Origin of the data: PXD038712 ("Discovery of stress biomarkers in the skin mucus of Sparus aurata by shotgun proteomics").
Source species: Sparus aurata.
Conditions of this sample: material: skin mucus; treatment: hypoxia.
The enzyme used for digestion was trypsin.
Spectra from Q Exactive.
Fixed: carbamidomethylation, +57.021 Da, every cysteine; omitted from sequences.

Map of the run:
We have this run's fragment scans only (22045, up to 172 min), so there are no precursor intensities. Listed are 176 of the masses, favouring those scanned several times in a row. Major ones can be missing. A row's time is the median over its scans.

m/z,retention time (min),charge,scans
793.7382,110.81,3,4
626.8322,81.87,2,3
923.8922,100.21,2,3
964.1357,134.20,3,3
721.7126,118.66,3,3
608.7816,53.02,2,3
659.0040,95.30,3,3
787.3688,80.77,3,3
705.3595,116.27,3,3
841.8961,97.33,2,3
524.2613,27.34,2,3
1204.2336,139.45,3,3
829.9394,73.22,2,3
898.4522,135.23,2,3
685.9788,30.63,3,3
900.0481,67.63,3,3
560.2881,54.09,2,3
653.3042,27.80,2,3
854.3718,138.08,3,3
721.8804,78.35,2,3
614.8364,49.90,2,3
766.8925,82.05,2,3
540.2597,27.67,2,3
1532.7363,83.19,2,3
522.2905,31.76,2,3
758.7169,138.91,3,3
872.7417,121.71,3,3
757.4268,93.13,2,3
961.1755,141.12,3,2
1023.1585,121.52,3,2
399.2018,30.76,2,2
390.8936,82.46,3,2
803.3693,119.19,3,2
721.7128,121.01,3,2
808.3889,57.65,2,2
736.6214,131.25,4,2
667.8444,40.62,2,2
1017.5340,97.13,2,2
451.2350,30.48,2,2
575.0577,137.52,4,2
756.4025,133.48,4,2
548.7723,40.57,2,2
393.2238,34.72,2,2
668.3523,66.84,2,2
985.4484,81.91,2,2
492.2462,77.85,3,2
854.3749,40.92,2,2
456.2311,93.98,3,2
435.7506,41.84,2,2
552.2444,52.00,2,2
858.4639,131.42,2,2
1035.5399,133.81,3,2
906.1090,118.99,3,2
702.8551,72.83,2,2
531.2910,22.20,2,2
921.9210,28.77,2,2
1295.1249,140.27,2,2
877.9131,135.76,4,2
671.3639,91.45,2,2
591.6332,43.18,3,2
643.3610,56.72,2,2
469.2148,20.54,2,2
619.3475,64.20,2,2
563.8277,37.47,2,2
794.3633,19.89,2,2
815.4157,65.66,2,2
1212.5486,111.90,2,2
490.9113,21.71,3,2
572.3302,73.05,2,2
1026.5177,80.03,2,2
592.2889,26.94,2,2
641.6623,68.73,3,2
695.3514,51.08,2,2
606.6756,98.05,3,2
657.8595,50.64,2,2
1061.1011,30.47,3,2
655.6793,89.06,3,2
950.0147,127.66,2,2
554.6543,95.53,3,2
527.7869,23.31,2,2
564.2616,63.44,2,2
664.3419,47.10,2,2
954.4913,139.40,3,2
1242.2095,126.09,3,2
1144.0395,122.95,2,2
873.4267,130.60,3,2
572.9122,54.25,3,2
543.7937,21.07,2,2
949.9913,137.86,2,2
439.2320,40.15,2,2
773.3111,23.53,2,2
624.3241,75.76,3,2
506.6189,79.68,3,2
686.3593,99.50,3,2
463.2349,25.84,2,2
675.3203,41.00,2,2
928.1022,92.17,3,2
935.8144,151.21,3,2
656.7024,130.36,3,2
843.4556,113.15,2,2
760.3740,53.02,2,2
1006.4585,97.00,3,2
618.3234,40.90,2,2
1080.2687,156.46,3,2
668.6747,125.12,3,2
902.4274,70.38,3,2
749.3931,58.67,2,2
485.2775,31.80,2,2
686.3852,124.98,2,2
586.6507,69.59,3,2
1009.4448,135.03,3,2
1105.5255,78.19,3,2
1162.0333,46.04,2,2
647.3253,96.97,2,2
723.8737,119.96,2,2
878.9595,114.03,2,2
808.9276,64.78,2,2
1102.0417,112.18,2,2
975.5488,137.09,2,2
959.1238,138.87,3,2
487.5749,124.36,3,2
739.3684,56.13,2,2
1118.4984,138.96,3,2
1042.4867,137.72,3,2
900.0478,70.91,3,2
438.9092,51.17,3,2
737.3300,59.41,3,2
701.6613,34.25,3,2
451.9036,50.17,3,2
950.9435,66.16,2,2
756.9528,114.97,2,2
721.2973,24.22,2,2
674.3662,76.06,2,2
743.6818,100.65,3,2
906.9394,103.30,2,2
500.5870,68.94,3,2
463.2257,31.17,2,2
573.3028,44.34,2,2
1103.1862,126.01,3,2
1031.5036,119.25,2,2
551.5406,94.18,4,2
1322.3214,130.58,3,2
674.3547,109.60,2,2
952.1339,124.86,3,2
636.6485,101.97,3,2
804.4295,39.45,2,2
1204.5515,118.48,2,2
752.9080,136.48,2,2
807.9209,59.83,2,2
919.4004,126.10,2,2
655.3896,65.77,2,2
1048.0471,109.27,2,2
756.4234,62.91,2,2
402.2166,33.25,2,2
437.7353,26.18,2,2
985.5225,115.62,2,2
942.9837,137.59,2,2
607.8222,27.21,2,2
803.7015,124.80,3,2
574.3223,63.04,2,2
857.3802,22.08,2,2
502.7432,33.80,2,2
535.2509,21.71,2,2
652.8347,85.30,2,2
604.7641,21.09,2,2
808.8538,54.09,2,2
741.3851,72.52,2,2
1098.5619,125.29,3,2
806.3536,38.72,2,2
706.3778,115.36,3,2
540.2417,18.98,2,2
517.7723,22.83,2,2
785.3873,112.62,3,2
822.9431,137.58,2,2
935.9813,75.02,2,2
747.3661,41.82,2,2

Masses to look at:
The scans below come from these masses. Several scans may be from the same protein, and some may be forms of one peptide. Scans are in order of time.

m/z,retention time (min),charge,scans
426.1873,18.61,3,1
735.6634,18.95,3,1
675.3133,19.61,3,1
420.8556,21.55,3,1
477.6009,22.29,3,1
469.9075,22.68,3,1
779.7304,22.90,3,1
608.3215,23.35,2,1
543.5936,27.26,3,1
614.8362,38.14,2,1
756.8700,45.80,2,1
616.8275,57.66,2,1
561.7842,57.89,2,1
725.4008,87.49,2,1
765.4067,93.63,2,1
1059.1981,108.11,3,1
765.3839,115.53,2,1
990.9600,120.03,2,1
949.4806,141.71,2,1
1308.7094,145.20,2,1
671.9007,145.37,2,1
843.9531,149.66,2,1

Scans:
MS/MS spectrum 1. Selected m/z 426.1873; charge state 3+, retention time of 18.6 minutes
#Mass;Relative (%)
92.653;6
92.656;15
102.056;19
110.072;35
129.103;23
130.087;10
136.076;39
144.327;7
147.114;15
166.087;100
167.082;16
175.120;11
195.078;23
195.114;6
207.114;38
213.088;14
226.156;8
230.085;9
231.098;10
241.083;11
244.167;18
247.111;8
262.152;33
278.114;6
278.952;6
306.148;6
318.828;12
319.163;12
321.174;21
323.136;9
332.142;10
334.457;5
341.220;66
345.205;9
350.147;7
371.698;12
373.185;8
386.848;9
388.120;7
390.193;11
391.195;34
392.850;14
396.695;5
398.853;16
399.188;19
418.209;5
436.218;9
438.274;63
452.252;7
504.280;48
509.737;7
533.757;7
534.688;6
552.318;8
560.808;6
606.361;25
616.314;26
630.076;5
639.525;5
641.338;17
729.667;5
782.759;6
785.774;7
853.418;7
Leading candidate: EEM(ox)ETHLESR
Confidence: near certain, 99%
Protein: A kinase (PRKA) anchor protein 8-like (akap8l, A0A671TD72)
Peak labels: 102.06 a1 | 110.07 imm H | 175.12 y1 | 231.10 a2 | 241.08 b2-H2O | 262.15 y2 | 321.17 y5²⁺ | 371.70 y6²⁺ | 373.19 y3-H2O | 388.12 b3-H2O | 391.20 y3 | 436.22 y7²⁺ | 504.28 y4 | 509.74 y8²⁺ | 641.34 y5 | 853.42 y7-H2O

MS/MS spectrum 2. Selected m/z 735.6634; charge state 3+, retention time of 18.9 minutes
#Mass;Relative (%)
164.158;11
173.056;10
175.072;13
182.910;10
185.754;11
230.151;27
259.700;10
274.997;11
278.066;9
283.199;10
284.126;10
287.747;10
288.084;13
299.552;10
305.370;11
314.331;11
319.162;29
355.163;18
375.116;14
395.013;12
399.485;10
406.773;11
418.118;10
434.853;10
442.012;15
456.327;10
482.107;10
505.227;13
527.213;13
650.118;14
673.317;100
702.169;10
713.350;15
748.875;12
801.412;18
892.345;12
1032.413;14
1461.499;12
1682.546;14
Leading candidate: N(deam)GDSSETKPDAAETKPAADGDK
Confidence: very likely, 90%
Protein: A kinase (PRKA) anchor protein 8-like (akap8l, A0A671TD72)
Peak labels: 173.06 b2 | 284.13 int PDA | 288.08 b3 | 319.16 y3 | 355.16 int PDAA | 375.12 b4 | 505.23 y5 | 527.21 int PAADGD | 673.32 y7 | 748.88 y15-NH3²⁺ | 801.41 y8 | 1032.41 b10

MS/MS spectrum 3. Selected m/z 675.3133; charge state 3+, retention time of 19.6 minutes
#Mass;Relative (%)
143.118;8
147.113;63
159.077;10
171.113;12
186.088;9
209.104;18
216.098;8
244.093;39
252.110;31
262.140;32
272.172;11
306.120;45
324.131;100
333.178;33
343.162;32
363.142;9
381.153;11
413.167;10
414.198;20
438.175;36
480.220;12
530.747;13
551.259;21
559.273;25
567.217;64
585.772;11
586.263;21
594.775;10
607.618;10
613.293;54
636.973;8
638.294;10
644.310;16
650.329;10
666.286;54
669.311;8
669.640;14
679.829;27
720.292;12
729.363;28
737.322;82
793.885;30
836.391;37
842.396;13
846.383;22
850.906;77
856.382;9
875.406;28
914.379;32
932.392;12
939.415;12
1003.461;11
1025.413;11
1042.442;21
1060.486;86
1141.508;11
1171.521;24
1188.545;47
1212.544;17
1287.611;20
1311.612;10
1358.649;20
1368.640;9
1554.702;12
Leading candidate: DAHNEVAVQGQCRPEADK
Confidence: near certain, 99%
Protein: Ubiquitin carboxyl-terminal hydrolase (UCHL1, A0A671YXK2)
Peak labels: 143.12 int VA-CO | 147.11 y1 | 159.08 a2 | 171.11 int VA | 186.09 int QG | 209.10 int AH | 216.10 int NE-CO | 244.09 int NE | 252.11 int HN | 262.14 y2 | 306.12 b3-H2O | 324.13 b3 | 333.18 y3 | 343.16 int NEV | 363.14 int HNE-H2O | 381.15 int HNE | 413.17 int PEAD | 414.20 int NEVA | 438.18 b4 | 480.22 int HNEV | 530.75 y9²⁺ | 559.27 y5 | 567.22 b5 | 585.77 y10-H2O²⁺ | 586.26 y10-NH3²⁺ | 594.78 y10²⁺ | 613.29 y16³⁺ | 636.97 y17³⁺ | 638.29 a6 | 644.31 y11²⁺ | 666.29 b6 | 669.31 p-H2O³⁺ | 669.64 p-NH3³⁺ | 679.83 y12²⁺ | 720.29 b7-NH3 | 729.36 y13²⁺ | 737.32 b7 | 793.89 y14²⁺ | 836.39 b8 | 842.40 y15-NH3²⁺ | 846.38 b15²⁺ | 850.91 y15²⁺ | 875.41 y7 | 939.42 b17²⁺ | 1003.46 y8 | 1060.49 y9 | 1171.52 y10-NH3 | 1188.55 y10 | 1287.61 y11 | 1358.65 y12

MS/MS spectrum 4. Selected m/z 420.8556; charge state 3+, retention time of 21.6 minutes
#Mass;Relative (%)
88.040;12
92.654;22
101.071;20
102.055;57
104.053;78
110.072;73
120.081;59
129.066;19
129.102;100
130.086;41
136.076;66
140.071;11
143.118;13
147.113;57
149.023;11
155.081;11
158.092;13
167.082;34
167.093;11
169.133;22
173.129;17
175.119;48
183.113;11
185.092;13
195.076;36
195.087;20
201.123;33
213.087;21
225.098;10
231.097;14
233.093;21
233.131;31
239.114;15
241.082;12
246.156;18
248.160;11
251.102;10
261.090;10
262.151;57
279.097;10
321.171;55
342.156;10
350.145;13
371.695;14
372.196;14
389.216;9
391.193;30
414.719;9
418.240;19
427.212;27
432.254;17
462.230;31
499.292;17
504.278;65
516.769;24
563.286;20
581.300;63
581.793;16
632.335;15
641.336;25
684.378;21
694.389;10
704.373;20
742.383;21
Against scan 1, this peptide measures about 16.00 Da lighter. The peaks in common include that scan's y1, y2, y3, y4, y5, y5²⁺ and y6²⁺.
Leading candidate: EEMETHLESR
Confidence: near certain, 99%
Protein: A kinase (PRKA) anchor protein 8-like (akap8l, A0A671TD72)
Peak labels: 102.06 a1 | 104.05 imm M | 110.07 imm H | 158.09 y1-NH3 | 175.12 y1 | 231.10 a2 | 241.08 b2-H2O | 262.15 y2 | 321.17 y5²⁺ | 371.70 y6²⁺ | 391.19 y3 | 427.21 y7-H2O²⁺ | 504.28 y4 | 641.34 y5 | 742.38 y6

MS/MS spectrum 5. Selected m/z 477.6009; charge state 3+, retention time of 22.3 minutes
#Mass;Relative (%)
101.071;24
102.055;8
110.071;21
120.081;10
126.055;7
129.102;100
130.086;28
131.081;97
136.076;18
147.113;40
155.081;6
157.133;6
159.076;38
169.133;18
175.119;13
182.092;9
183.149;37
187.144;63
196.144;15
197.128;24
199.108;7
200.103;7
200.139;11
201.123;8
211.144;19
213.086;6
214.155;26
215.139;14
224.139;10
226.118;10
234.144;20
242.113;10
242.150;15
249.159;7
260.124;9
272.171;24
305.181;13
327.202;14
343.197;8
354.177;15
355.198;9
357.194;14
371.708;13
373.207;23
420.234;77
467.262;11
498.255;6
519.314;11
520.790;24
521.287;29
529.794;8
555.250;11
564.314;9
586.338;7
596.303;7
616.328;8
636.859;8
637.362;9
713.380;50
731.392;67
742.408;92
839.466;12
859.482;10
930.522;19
Leading candidate: SATIQAKPDTLASK
Confidence: near certain, 99%
Protein: Uncharacterized LOC115576412 (LOC115576412, A0A671WK44)
Peak labels: 101.07 imm Q | 129.10 y1-H2O | 130.09 y1-NH3 | 131.08 a2 | 147.11 y1 | 159.08 b2 | 187.14 int TI-CO | 197.13 int TI-H2O | 200.10 int QA | 200.14 int AK | 201.12 y4-NH3²⁺ | 213.09 int PD | 214.16 int IQ-CO | 215.14 int TI | 234.14 y2 | 242.11 b3-H2O | 242.15 int IQ | 260.12 b3 | 305.18 y3 | 343.20 int TIQ | 355.20 b4-H2O | 357.19 y7-H2O²⁺ | 373.21 b4 | 498.26 b10-H2O²⁺ | 519.31 y5 | 520.79 y10-H2O²⁺ | 521.29 y10-NH3²⁺ | 529.79 y10²⁺ | 586.34 y11²⁺ | 616.33 y6-H2O | 636.86 y12²⁺ | 637.36 y12²⁺+i | 713.38 y7-H2O | 731.39 y7 | 859.48 y8 | 930.52 y9

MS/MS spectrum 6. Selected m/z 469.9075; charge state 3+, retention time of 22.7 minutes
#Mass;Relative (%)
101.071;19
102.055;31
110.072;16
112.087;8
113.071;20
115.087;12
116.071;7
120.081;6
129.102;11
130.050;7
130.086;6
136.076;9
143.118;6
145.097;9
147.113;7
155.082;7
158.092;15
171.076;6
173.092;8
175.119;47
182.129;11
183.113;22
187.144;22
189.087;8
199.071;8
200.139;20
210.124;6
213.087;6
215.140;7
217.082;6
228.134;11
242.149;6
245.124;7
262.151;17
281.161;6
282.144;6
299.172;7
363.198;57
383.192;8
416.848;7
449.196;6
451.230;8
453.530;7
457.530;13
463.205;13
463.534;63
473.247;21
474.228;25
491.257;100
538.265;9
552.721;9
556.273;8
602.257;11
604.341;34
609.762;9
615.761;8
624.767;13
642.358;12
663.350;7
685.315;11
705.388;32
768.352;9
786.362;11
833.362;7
Leading candidate: QVATSSETLQTSR
Confidence: near certain, 99%
Protein: Keratin 97 (LOC115578798, A0A671TRP5) (or a close relative)
Peak labels: 101.07 a1 | 102.06 imm E | 112.09 imm R-NH3 | 145.10 int AT-CO | 155.08 int AT-H2O | 158.09 y1-NH3 | 171.08 int TS-H2O | 173.09 int AT | 175.12 y1 | 187.14 int TL-CO | 189.09 int TS | 199.07 int SE-H2O | 200.14 a2 | 210.12 b2-H2O | 215.14 int TL | 217.08 int SE | 228.13 b2 | 242.15 int LQ | 245.12 y2-NH3 | 262.15 y2 | 281.16 b3-H2O | 282.14 b3-NH3 | 299.17 b3 | 363.20 y3 | 383.19 b4-NH3 | 473.25 y4-H2O | 474.23 y4-NH3 | 491.26 y4 | 556.27 b6-H2O | 604.34 y5 | 685.32 b7-H2O | 705.39 y6 | 786.36 b8-H2O

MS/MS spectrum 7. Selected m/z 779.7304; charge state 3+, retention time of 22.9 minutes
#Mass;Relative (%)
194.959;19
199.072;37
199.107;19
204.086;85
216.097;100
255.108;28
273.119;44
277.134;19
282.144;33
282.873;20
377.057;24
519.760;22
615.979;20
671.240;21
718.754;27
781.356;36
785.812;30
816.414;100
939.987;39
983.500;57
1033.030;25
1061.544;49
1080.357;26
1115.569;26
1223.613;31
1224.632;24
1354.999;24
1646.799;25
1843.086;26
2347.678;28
Leading candidate: NTGVSPARPSPGTPTTPSGQSAAAK
Confidence: very likely, 90%
Protein: Regulation of nuclear pre-mRNA domain-containing protein 2 (RPRD2, A0A671WSD9)
Peak labels: 199.07 b2-NH3 | 199.11 int TP | 216.10 b2 | 255.11 b3-H2O | 273.12 b3 | 282.14 int PSP | 816.41 y9 | 939.99 y20²⁺ | 983.50 y21²⁺ | 1033.03 y22²⁺ | 1061.54 y23²⁺ | 1115.57 y12

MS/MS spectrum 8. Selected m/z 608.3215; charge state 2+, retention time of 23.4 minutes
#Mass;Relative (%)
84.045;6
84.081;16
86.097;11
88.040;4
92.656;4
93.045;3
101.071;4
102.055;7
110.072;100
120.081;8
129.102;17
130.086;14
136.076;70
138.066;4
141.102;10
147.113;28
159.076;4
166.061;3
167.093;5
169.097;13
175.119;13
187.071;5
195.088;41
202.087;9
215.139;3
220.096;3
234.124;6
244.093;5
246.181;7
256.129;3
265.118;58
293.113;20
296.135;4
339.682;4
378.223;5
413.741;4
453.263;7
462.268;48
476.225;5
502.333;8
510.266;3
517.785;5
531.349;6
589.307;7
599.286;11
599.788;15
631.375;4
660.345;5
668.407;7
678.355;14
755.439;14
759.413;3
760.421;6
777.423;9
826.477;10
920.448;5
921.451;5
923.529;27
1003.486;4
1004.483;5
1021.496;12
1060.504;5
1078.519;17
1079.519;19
Leading candidate: YEPASHTLAVK
Confidence: near certain, 99%
Protein: Protein disulfide-isomerase A4 (PDIA4, A0A671WKI0)
Peak labels: 84.05 imm E-H2O | 84.08 imm K-NH3 | 86.10 imm L/I | 102.06 imm E | 110.07 imm H | 129.10 y1-H2O | 130.09 y1-NH3 | 136.08 imm Y | 141.10 int PA-CO | 147.11 y1 | 159.08 int AS | 169.10 int PA | 215.14 int TL | 246.18 y2 | 256.13 int PAS | 265.12 a2 | 293.11 b2 | 378.22 y7²⁺ | 413.74 y8²⁺ | 453.26 y9-H2O²⁺ | 462.27 y9²⁺ | 517.79 y10-H2O²⁺ | 531.35 y5 | 668.41 y6 | 755.44 y7 | 826.48 y8 | 923.53 y9
Likely also present: HGTCEETLIR [z=2] - 175.12 y1 | 195.09 b2 | 296.14 b3 | 502.33 y4 | 631.38 y5 | 760.42 y6 | 920.45 y7 | 1021.50 y8 | 1078.52 y9

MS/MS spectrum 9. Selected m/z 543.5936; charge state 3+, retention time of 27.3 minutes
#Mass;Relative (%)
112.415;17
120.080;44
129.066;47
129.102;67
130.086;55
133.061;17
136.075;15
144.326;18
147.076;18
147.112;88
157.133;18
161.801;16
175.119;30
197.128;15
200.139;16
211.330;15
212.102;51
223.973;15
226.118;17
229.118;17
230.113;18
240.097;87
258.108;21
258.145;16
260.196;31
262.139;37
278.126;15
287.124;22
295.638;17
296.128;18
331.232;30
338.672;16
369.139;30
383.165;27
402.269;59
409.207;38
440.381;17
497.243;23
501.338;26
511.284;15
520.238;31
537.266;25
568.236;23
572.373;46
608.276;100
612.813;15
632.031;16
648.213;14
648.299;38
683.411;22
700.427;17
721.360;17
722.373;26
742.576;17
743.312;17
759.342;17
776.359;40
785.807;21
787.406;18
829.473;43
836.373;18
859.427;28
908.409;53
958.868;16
Leading candidate: TSHGPQIDQQQFDK
Confidence: near certain, 99%
Protein: Aldehyde dehydrogenase 1 family, member A3 (ALDH1A3, A0A671V356)
Peak labels: 120.08 imm F | 129.10 y1-H2O | 130.09 y1-NH3 | 147.11 y1 | 262.14 y2 | 295.64 b6-H2O²⁺ | 296.13 b6-NH3²⁺ | 383.17 b4 | 409.21 y3 | 520.24 y4-NH3 | 537.27 y4 | 608.28 b6 | 648.30 y5-NH3 | 721.36 b7 | 776.36 y6-NH3 | 908.41 y7
Likely also present: EQEQAVAALK [z=2] - 258.11 b2 | 260.20 y2 | 331.23 y3 | 402.27 y4 | 501.34 y5 | 572.37 y6 | 829.47 y8

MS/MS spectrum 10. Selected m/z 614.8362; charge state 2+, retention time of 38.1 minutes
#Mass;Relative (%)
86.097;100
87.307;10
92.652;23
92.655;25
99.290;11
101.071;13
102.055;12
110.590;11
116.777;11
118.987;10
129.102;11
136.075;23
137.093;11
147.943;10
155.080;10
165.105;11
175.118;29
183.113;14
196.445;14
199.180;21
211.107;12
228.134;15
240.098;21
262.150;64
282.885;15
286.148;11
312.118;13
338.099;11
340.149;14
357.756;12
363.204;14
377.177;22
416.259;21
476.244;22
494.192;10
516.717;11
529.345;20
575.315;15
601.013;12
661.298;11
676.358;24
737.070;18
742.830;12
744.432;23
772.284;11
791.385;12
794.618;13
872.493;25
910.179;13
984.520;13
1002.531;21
Leading candidate: LNEQQSILQR
Confidence: near certain, 99%
Protein: Structural maintenance of chromosomes protein (SMC1A, A0A671XB76)
Peak labels: 86.10 imm L/I | 101.07 imm Q | 102.06 imm E | 175.12 y1 | 211.11 b2-NH3 | 228.13 b2 | 286.15 y2-NH3 | 340.15 b3-NH3 | 416.26 y3 | 529.35 y4 | 744.43 y6 | 872.49 y7

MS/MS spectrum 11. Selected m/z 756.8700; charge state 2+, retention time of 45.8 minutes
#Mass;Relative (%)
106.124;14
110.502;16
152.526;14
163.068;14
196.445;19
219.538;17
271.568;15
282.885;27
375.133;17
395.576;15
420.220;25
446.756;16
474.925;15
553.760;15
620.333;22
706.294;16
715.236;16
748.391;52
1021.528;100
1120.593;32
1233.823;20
Leading candidate: SSMSVSSVQTVTGSR
Confidence: very likely, 90%
Protein: Keratin 97 (LOC115578798, A0A671TRP5) (or a close relative)
Peak labels: 375.13 b4-H2O | 420.22 y4 | 620.33 y6 | 748.39 y7 | 1021.53 y10 | 1120.59 y11

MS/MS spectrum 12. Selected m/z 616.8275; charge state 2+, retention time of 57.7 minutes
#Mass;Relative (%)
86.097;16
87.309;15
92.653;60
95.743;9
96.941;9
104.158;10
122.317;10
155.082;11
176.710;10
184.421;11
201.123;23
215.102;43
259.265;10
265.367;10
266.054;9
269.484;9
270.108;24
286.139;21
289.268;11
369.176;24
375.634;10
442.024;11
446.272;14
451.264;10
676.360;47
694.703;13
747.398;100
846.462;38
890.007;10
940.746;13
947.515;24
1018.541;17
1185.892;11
Leading candidate: VDATVATELASR
Confidence: near certain, 99%
Protein: Protein disulfide-isomerase A4 (PDIA4, A0A671WKI0)
Peak labels: 86.10 imm L/I | 201.12 int TV | 215.10 b2 | 286.14 b3 | 369.18 b4-H2O | 446.27 y4 | 676.36 y6 | 747.40 y7 | 846.46 y8 | 947.52 y9 | 1018.54 y10

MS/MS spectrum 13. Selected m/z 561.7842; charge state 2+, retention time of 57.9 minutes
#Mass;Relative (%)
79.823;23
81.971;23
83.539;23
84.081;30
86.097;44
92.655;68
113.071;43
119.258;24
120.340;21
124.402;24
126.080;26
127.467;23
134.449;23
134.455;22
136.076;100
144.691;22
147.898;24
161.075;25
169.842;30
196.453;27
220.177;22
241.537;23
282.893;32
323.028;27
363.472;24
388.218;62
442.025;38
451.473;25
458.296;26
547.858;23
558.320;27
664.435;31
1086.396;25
Leading candidate: GMYNVGLPSGK
Confidence: toss-up, 60%
Protein: UDP-N-acetylglucosamine pyrophosphorylase 1, like 1 (UAP1L1, A0A671YFM0), if the peptide is right
Peak labels: 84.08 imm K-NH3 | 86.10 imm L/I | 136.08 imm Y | 161.08 a2 | 388.22 y4 | 558.32 y6

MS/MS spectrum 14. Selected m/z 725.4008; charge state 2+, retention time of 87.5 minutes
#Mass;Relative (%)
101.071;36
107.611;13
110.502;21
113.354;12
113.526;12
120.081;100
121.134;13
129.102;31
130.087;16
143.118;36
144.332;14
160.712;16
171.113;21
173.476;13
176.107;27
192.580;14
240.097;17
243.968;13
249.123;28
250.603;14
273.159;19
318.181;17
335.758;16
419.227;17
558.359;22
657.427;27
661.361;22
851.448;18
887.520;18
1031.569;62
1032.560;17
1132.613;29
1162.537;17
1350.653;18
Leading candidate: VAFTGSTEVGQLIK
Confidence: very likely, 90%
Protein: Aldehyde dehydrogenase 1 family, member A3 (ALDH1A3, A0A671V356)
Peak labels: 101.07 imm Q | 120.08 imm F | 129.10 y1-H2O | 130.09 y1-NH3 | 143.12 a2 | 171.11 b2 | 249.12 int FT | 318.18 b3 | 419.23 b4 | 558.36 y5 | 657.43 y6 | 887.52 y8 | 1031.57 y10 | 1132.61 y11

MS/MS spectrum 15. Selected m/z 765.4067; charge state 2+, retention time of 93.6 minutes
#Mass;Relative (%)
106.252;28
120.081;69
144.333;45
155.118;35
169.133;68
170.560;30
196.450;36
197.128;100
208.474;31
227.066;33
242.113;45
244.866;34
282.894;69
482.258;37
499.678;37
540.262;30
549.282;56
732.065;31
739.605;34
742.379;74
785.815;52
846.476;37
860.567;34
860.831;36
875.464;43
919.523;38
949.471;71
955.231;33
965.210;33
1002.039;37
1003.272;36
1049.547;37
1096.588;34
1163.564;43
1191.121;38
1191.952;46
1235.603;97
Leading candidate: VPVADVSVVDLTCR
Confidence: very likely, 90%
Protein: Glyceraldehyde-3-phosphate dehydrogenase (GAPDHS, A0A671WFH9)
Peak labels: 169.13 a2 | 197.13 b2 | 482.26 b5 | 549.28 y4 | 949.47 y8 | 1163.56 y10

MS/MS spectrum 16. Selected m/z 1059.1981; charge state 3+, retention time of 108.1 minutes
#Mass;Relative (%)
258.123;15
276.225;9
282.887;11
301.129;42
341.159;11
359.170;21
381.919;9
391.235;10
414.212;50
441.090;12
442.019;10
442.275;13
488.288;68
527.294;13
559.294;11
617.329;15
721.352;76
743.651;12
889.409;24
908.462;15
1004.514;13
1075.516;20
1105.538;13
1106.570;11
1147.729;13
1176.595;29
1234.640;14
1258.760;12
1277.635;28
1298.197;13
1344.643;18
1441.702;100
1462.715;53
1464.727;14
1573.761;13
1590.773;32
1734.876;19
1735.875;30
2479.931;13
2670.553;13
Leading candidate: WATAAGATLLDEHGNLLPPTASVSAGDNQAAR
Confidence: toss-up, 60%
Protein: UDP-N-acetylglucosamine pyrophosphorylase 1, like 1 (UAP1L1, A0A671YFM0), if the peptide is right
Peak labels: 258.12 b2 | 341.16 b3-H2O | 359.17 b3 | 559.29 y5 | 721.35 y15²⁺ | 889.41 y9 | 1075.52 y11 | 1344.64 y14 | 1441.70 y15 | 1734.88 b17 | 1735.88 b17+i

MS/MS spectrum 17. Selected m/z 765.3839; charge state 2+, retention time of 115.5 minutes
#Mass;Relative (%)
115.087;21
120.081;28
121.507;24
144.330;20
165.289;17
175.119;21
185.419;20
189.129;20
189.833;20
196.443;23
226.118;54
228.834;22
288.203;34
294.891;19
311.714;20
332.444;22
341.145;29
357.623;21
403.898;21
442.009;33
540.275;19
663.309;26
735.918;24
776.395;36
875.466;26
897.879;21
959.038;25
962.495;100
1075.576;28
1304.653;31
Leading candidate: PQDNLSVIMDEIR
Confidence: near certain, 99%
Protein: Keratin 97 (LOC115578798, A0A671TRP5) (or a close relative)
Peak labels: 175.12 y1 | 226.12 b2 | 288.20 y2 | 341.15 b3 | 663.31 y5 | 776.40 y6 | 875.47 y7 | 962.50 y8 | 1075.58 y9 | 1304.65 y11

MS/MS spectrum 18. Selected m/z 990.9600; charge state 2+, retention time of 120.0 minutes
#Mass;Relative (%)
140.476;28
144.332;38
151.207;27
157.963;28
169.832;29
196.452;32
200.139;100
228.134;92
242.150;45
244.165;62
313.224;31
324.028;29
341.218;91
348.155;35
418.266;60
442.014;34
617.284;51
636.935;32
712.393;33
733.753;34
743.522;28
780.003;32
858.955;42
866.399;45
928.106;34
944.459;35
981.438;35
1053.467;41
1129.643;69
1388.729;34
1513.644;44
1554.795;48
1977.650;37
Leading candidate: NLLQGELCGFMTGSNDPK
Confidence: very likely, 90%
Protein: Protein S100 (A0A671VK28)
Peak labels: 200.14 a2 | 228.13 b2 | 244.17 y2 | 313.22 a3 | 341.22 b3 | 617.28 y6 | 1053.47 y10

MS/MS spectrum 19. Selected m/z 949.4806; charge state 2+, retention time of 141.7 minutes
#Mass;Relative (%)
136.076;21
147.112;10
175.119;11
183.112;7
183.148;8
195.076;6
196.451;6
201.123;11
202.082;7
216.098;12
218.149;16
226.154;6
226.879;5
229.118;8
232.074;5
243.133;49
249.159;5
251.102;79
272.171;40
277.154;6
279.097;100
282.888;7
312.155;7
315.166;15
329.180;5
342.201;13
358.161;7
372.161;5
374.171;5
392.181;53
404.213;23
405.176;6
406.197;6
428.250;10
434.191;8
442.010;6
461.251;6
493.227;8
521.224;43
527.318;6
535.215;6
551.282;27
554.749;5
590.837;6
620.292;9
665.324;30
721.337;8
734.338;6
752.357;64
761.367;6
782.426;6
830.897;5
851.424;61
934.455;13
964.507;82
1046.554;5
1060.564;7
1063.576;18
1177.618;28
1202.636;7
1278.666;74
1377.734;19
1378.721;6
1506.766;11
Leading candidate: DYLEVTNVIVSNFGEAK
Confidence: near certain, 99%
Protein: PYD and CARD domain containing (LOC115567534, A0A671Y314)
Peak labels: 136.08 imm Y | 147.11 y1 | 201.12 y2-NH3 | 202.08 int SN | 216.10 int TN | 218.15 y2 | 229.12 int EV | 243.13 int LE | 249.16 int YL-CO | 251.10 a2 | 277.15 int YL | 279.10 b2 | 315.17 int VTN | 329.18 y3-H2O | 342.20 int LEV | 374.17 b3-H2O | 392.18 b3 | 404.21 y4 | 405.18 int FGEA | 406.20 int YLE | 428.25 int TNVI | 493.23 a4 | 521.22 b4 | 551.28 y5 | 620.29 b5 | 665.32 y6 | 721.34 b6 | 734.34 y7-H2O | 752.36 y7 | 851.42 y8 | 934.46 b8 | 964.51 y9 | 1046.55 y10-NH3 | 1063.58 y10 | 1177.62 y11 | 1278.67 y12 | 1377.73 y13 | 1506.77 y14

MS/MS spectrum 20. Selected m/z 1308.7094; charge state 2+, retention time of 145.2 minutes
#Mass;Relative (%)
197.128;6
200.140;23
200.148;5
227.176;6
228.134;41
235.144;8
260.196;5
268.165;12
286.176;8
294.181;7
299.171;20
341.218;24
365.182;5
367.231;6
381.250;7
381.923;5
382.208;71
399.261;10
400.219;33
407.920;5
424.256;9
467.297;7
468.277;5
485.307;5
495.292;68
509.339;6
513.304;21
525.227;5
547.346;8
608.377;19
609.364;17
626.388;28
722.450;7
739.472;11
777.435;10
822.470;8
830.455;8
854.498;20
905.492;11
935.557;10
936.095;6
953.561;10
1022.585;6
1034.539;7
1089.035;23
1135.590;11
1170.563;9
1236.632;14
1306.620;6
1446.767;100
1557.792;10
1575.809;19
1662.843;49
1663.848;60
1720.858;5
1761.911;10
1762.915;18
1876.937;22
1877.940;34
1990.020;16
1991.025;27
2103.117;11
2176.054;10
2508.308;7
Leading candidate: GQIITLLNHHLLQTSAMEMQPLK
Confidence: likely, 70%
Alternative assignments: GQITILLNHHLLQTSAMEMQPLK (long shot, 20%)
Protein: Calcium-transporting ATPase (atp2b2, A0A671V1I3), if the peptide is right
Peak labels, assuming the first: 260.20 y2 | 299.17 b3 | 341.22 int LLN | 467.30 y4-H2O | 485.31 y4 | 495.29 b5-H2O | 513.30 b5 | 608.38 b6-H2O | 609.36 b6-NH3 | 626.39 b6 | 722.45 b7-NH3 | 739.47 b7 | 1877.94 y16 | 1991.03 y17

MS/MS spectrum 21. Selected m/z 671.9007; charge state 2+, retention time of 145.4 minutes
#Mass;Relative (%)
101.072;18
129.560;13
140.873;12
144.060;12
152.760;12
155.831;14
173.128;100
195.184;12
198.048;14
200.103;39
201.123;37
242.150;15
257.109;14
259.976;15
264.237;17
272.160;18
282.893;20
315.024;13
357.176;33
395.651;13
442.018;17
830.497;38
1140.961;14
Leading candidate: SIAQILDQLLTK
Confidence: very likely, 90%
Protein: PYD and CARD domain containing (LOC115567534, A0A671Y314)
Peak labels: 101.07 imm Q | 173.13 a2 | 201.12 b2 | 272.16 b3 | 357.18 int LDQ | 830.50 y7

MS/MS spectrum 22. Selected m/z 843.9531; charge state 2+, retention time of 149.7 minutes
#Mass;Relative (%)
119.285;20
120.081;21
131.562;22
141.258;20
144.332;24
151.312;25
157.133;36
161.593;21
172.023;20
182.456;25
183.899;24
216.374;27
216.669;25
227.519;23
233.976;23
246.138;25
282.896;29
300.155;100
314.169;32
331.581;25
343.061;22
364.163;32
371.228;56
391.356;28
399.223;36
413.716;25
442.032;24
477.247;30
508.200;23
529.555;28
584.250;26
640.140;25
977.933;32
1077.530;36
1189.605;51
Leading candidate: ALDVVIELLEDIGCK
Confidence: very likely, 90%
Protein: PYD and CARD domain containing (LOC115567534, A0A671Y314)
Peak labels: 157.13 a2 | 300.16 b3 | 314.17 int DVV | 364.16 y3 | 371.23 a4 | 399.22 b4 | 477.25 y4 | 1189.61 y10

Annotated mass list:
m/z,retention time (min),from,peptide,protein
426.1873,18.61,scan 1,EEM(ox)ETHLESR,akap8l
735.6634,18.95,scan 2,N(deam)GDSSETKPDAAETKPAADGDK,akap8l
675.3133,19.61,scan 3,DAHNEVAVQGQCRPEADK,UCHL1
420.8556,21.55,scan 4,EEMETHLESR,akap8l
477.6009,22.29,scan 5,SATIQAKPDTLASK,Uncharacterized LOC115576412 (A0A671WK44)
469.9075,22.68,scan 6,QVATSSETLQTSR,Keratin 97 (A0A671TRP5) (or a close relative)
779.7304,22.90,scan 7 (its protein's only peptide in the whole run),NTGVSPARPSPGTPTTPSGQSAAAK,RPRD2 (rests on one peptide)
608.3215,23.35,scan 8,YEPASHTLAVK,PDIA4
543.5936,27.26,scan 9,TSHGPQIDQQQFDK,ALDH1A3
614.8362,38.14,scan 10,LNEQQSILQR,SMC1A
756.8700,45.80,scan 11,SSMSVSSVQTVTGSR,Keratin 97 (A0A671TRP5) (or a close relative)
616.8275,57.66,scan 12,VDATVATELASR,PDIA4
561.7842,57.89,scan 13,GMYNVGLPSGK (uncertain),"UAP1L1, if the peptide is right"
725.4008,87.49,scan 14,VAFTGSTEVGQLIK,ALDH1A3
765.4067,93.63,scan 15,VPVADVSVVDLTCR,GAPDHS
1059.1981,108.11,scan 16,WATAAGATLLDEHGNLLPPTASVSAGDNQAAR (uncertain),"UAP1L1, if the peptide is right"
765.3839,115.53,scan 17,PQDNLSVIMDEIR,Keratin 97 (A0A671TRP5) (or a close relative)
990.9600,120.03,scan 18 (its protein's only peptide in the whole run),NLLQGELCGFMTGSNDPK,Protein S100 (A0A671VK28) (rests on one peptide)
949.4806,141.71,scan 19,DYLEVTNVIVSNFGEAK,PYD and CARD domain containing (A0A671Y314)
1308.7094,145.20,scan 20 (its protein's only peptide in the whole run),GQIITLLNHHLLQTSAMEMQPLK (uncertain),"atp2b2, if the peptide is right (rests on one peptide)"
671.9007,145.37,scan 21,SIAQILDQLLTK,PYD and CARD domain containing (A0A671Y314)
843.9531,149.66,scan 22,ALDVVIELLEDIGCK,PYD and CARD domain containing (A0A671Y314)

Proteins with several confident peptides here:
- Scans 1, 2 and 4: 2 peptides of A kinase (PRKA) anchor protein 8-like (akap8l, A0A671TD72). These scans cover residues 308-329 and 381-390 of its 695 residues.
- Scans 6, 11 and 17: 3 peptides of Keratin 97 (LOC115578798, A0A671TRP5). These scans cover residues 7-21, 229-241 and 269-281 of its 430 residues.
- Scans 8 and 12: 2 peptides of Protein disulfide-isomerase A4 (PDIA4, A0A671WKI0). These scans cover residues 115-126 and 362-372 of its 640 residues.
- Scans 9 and 14: 2 peptides of Aldehyde dehydrogenase 1 family, member A3 (ALDH1A3, A0A671V356). These scans cover residues 264-277 and 362-375 of its 522 residues.
- Scans 19, 21 and 22: 3 peptides of PYD and CARD domain containing (LOC115567534, A0A671Y314). These scans cover residues 44-75 and 130-141 of its 197 residues.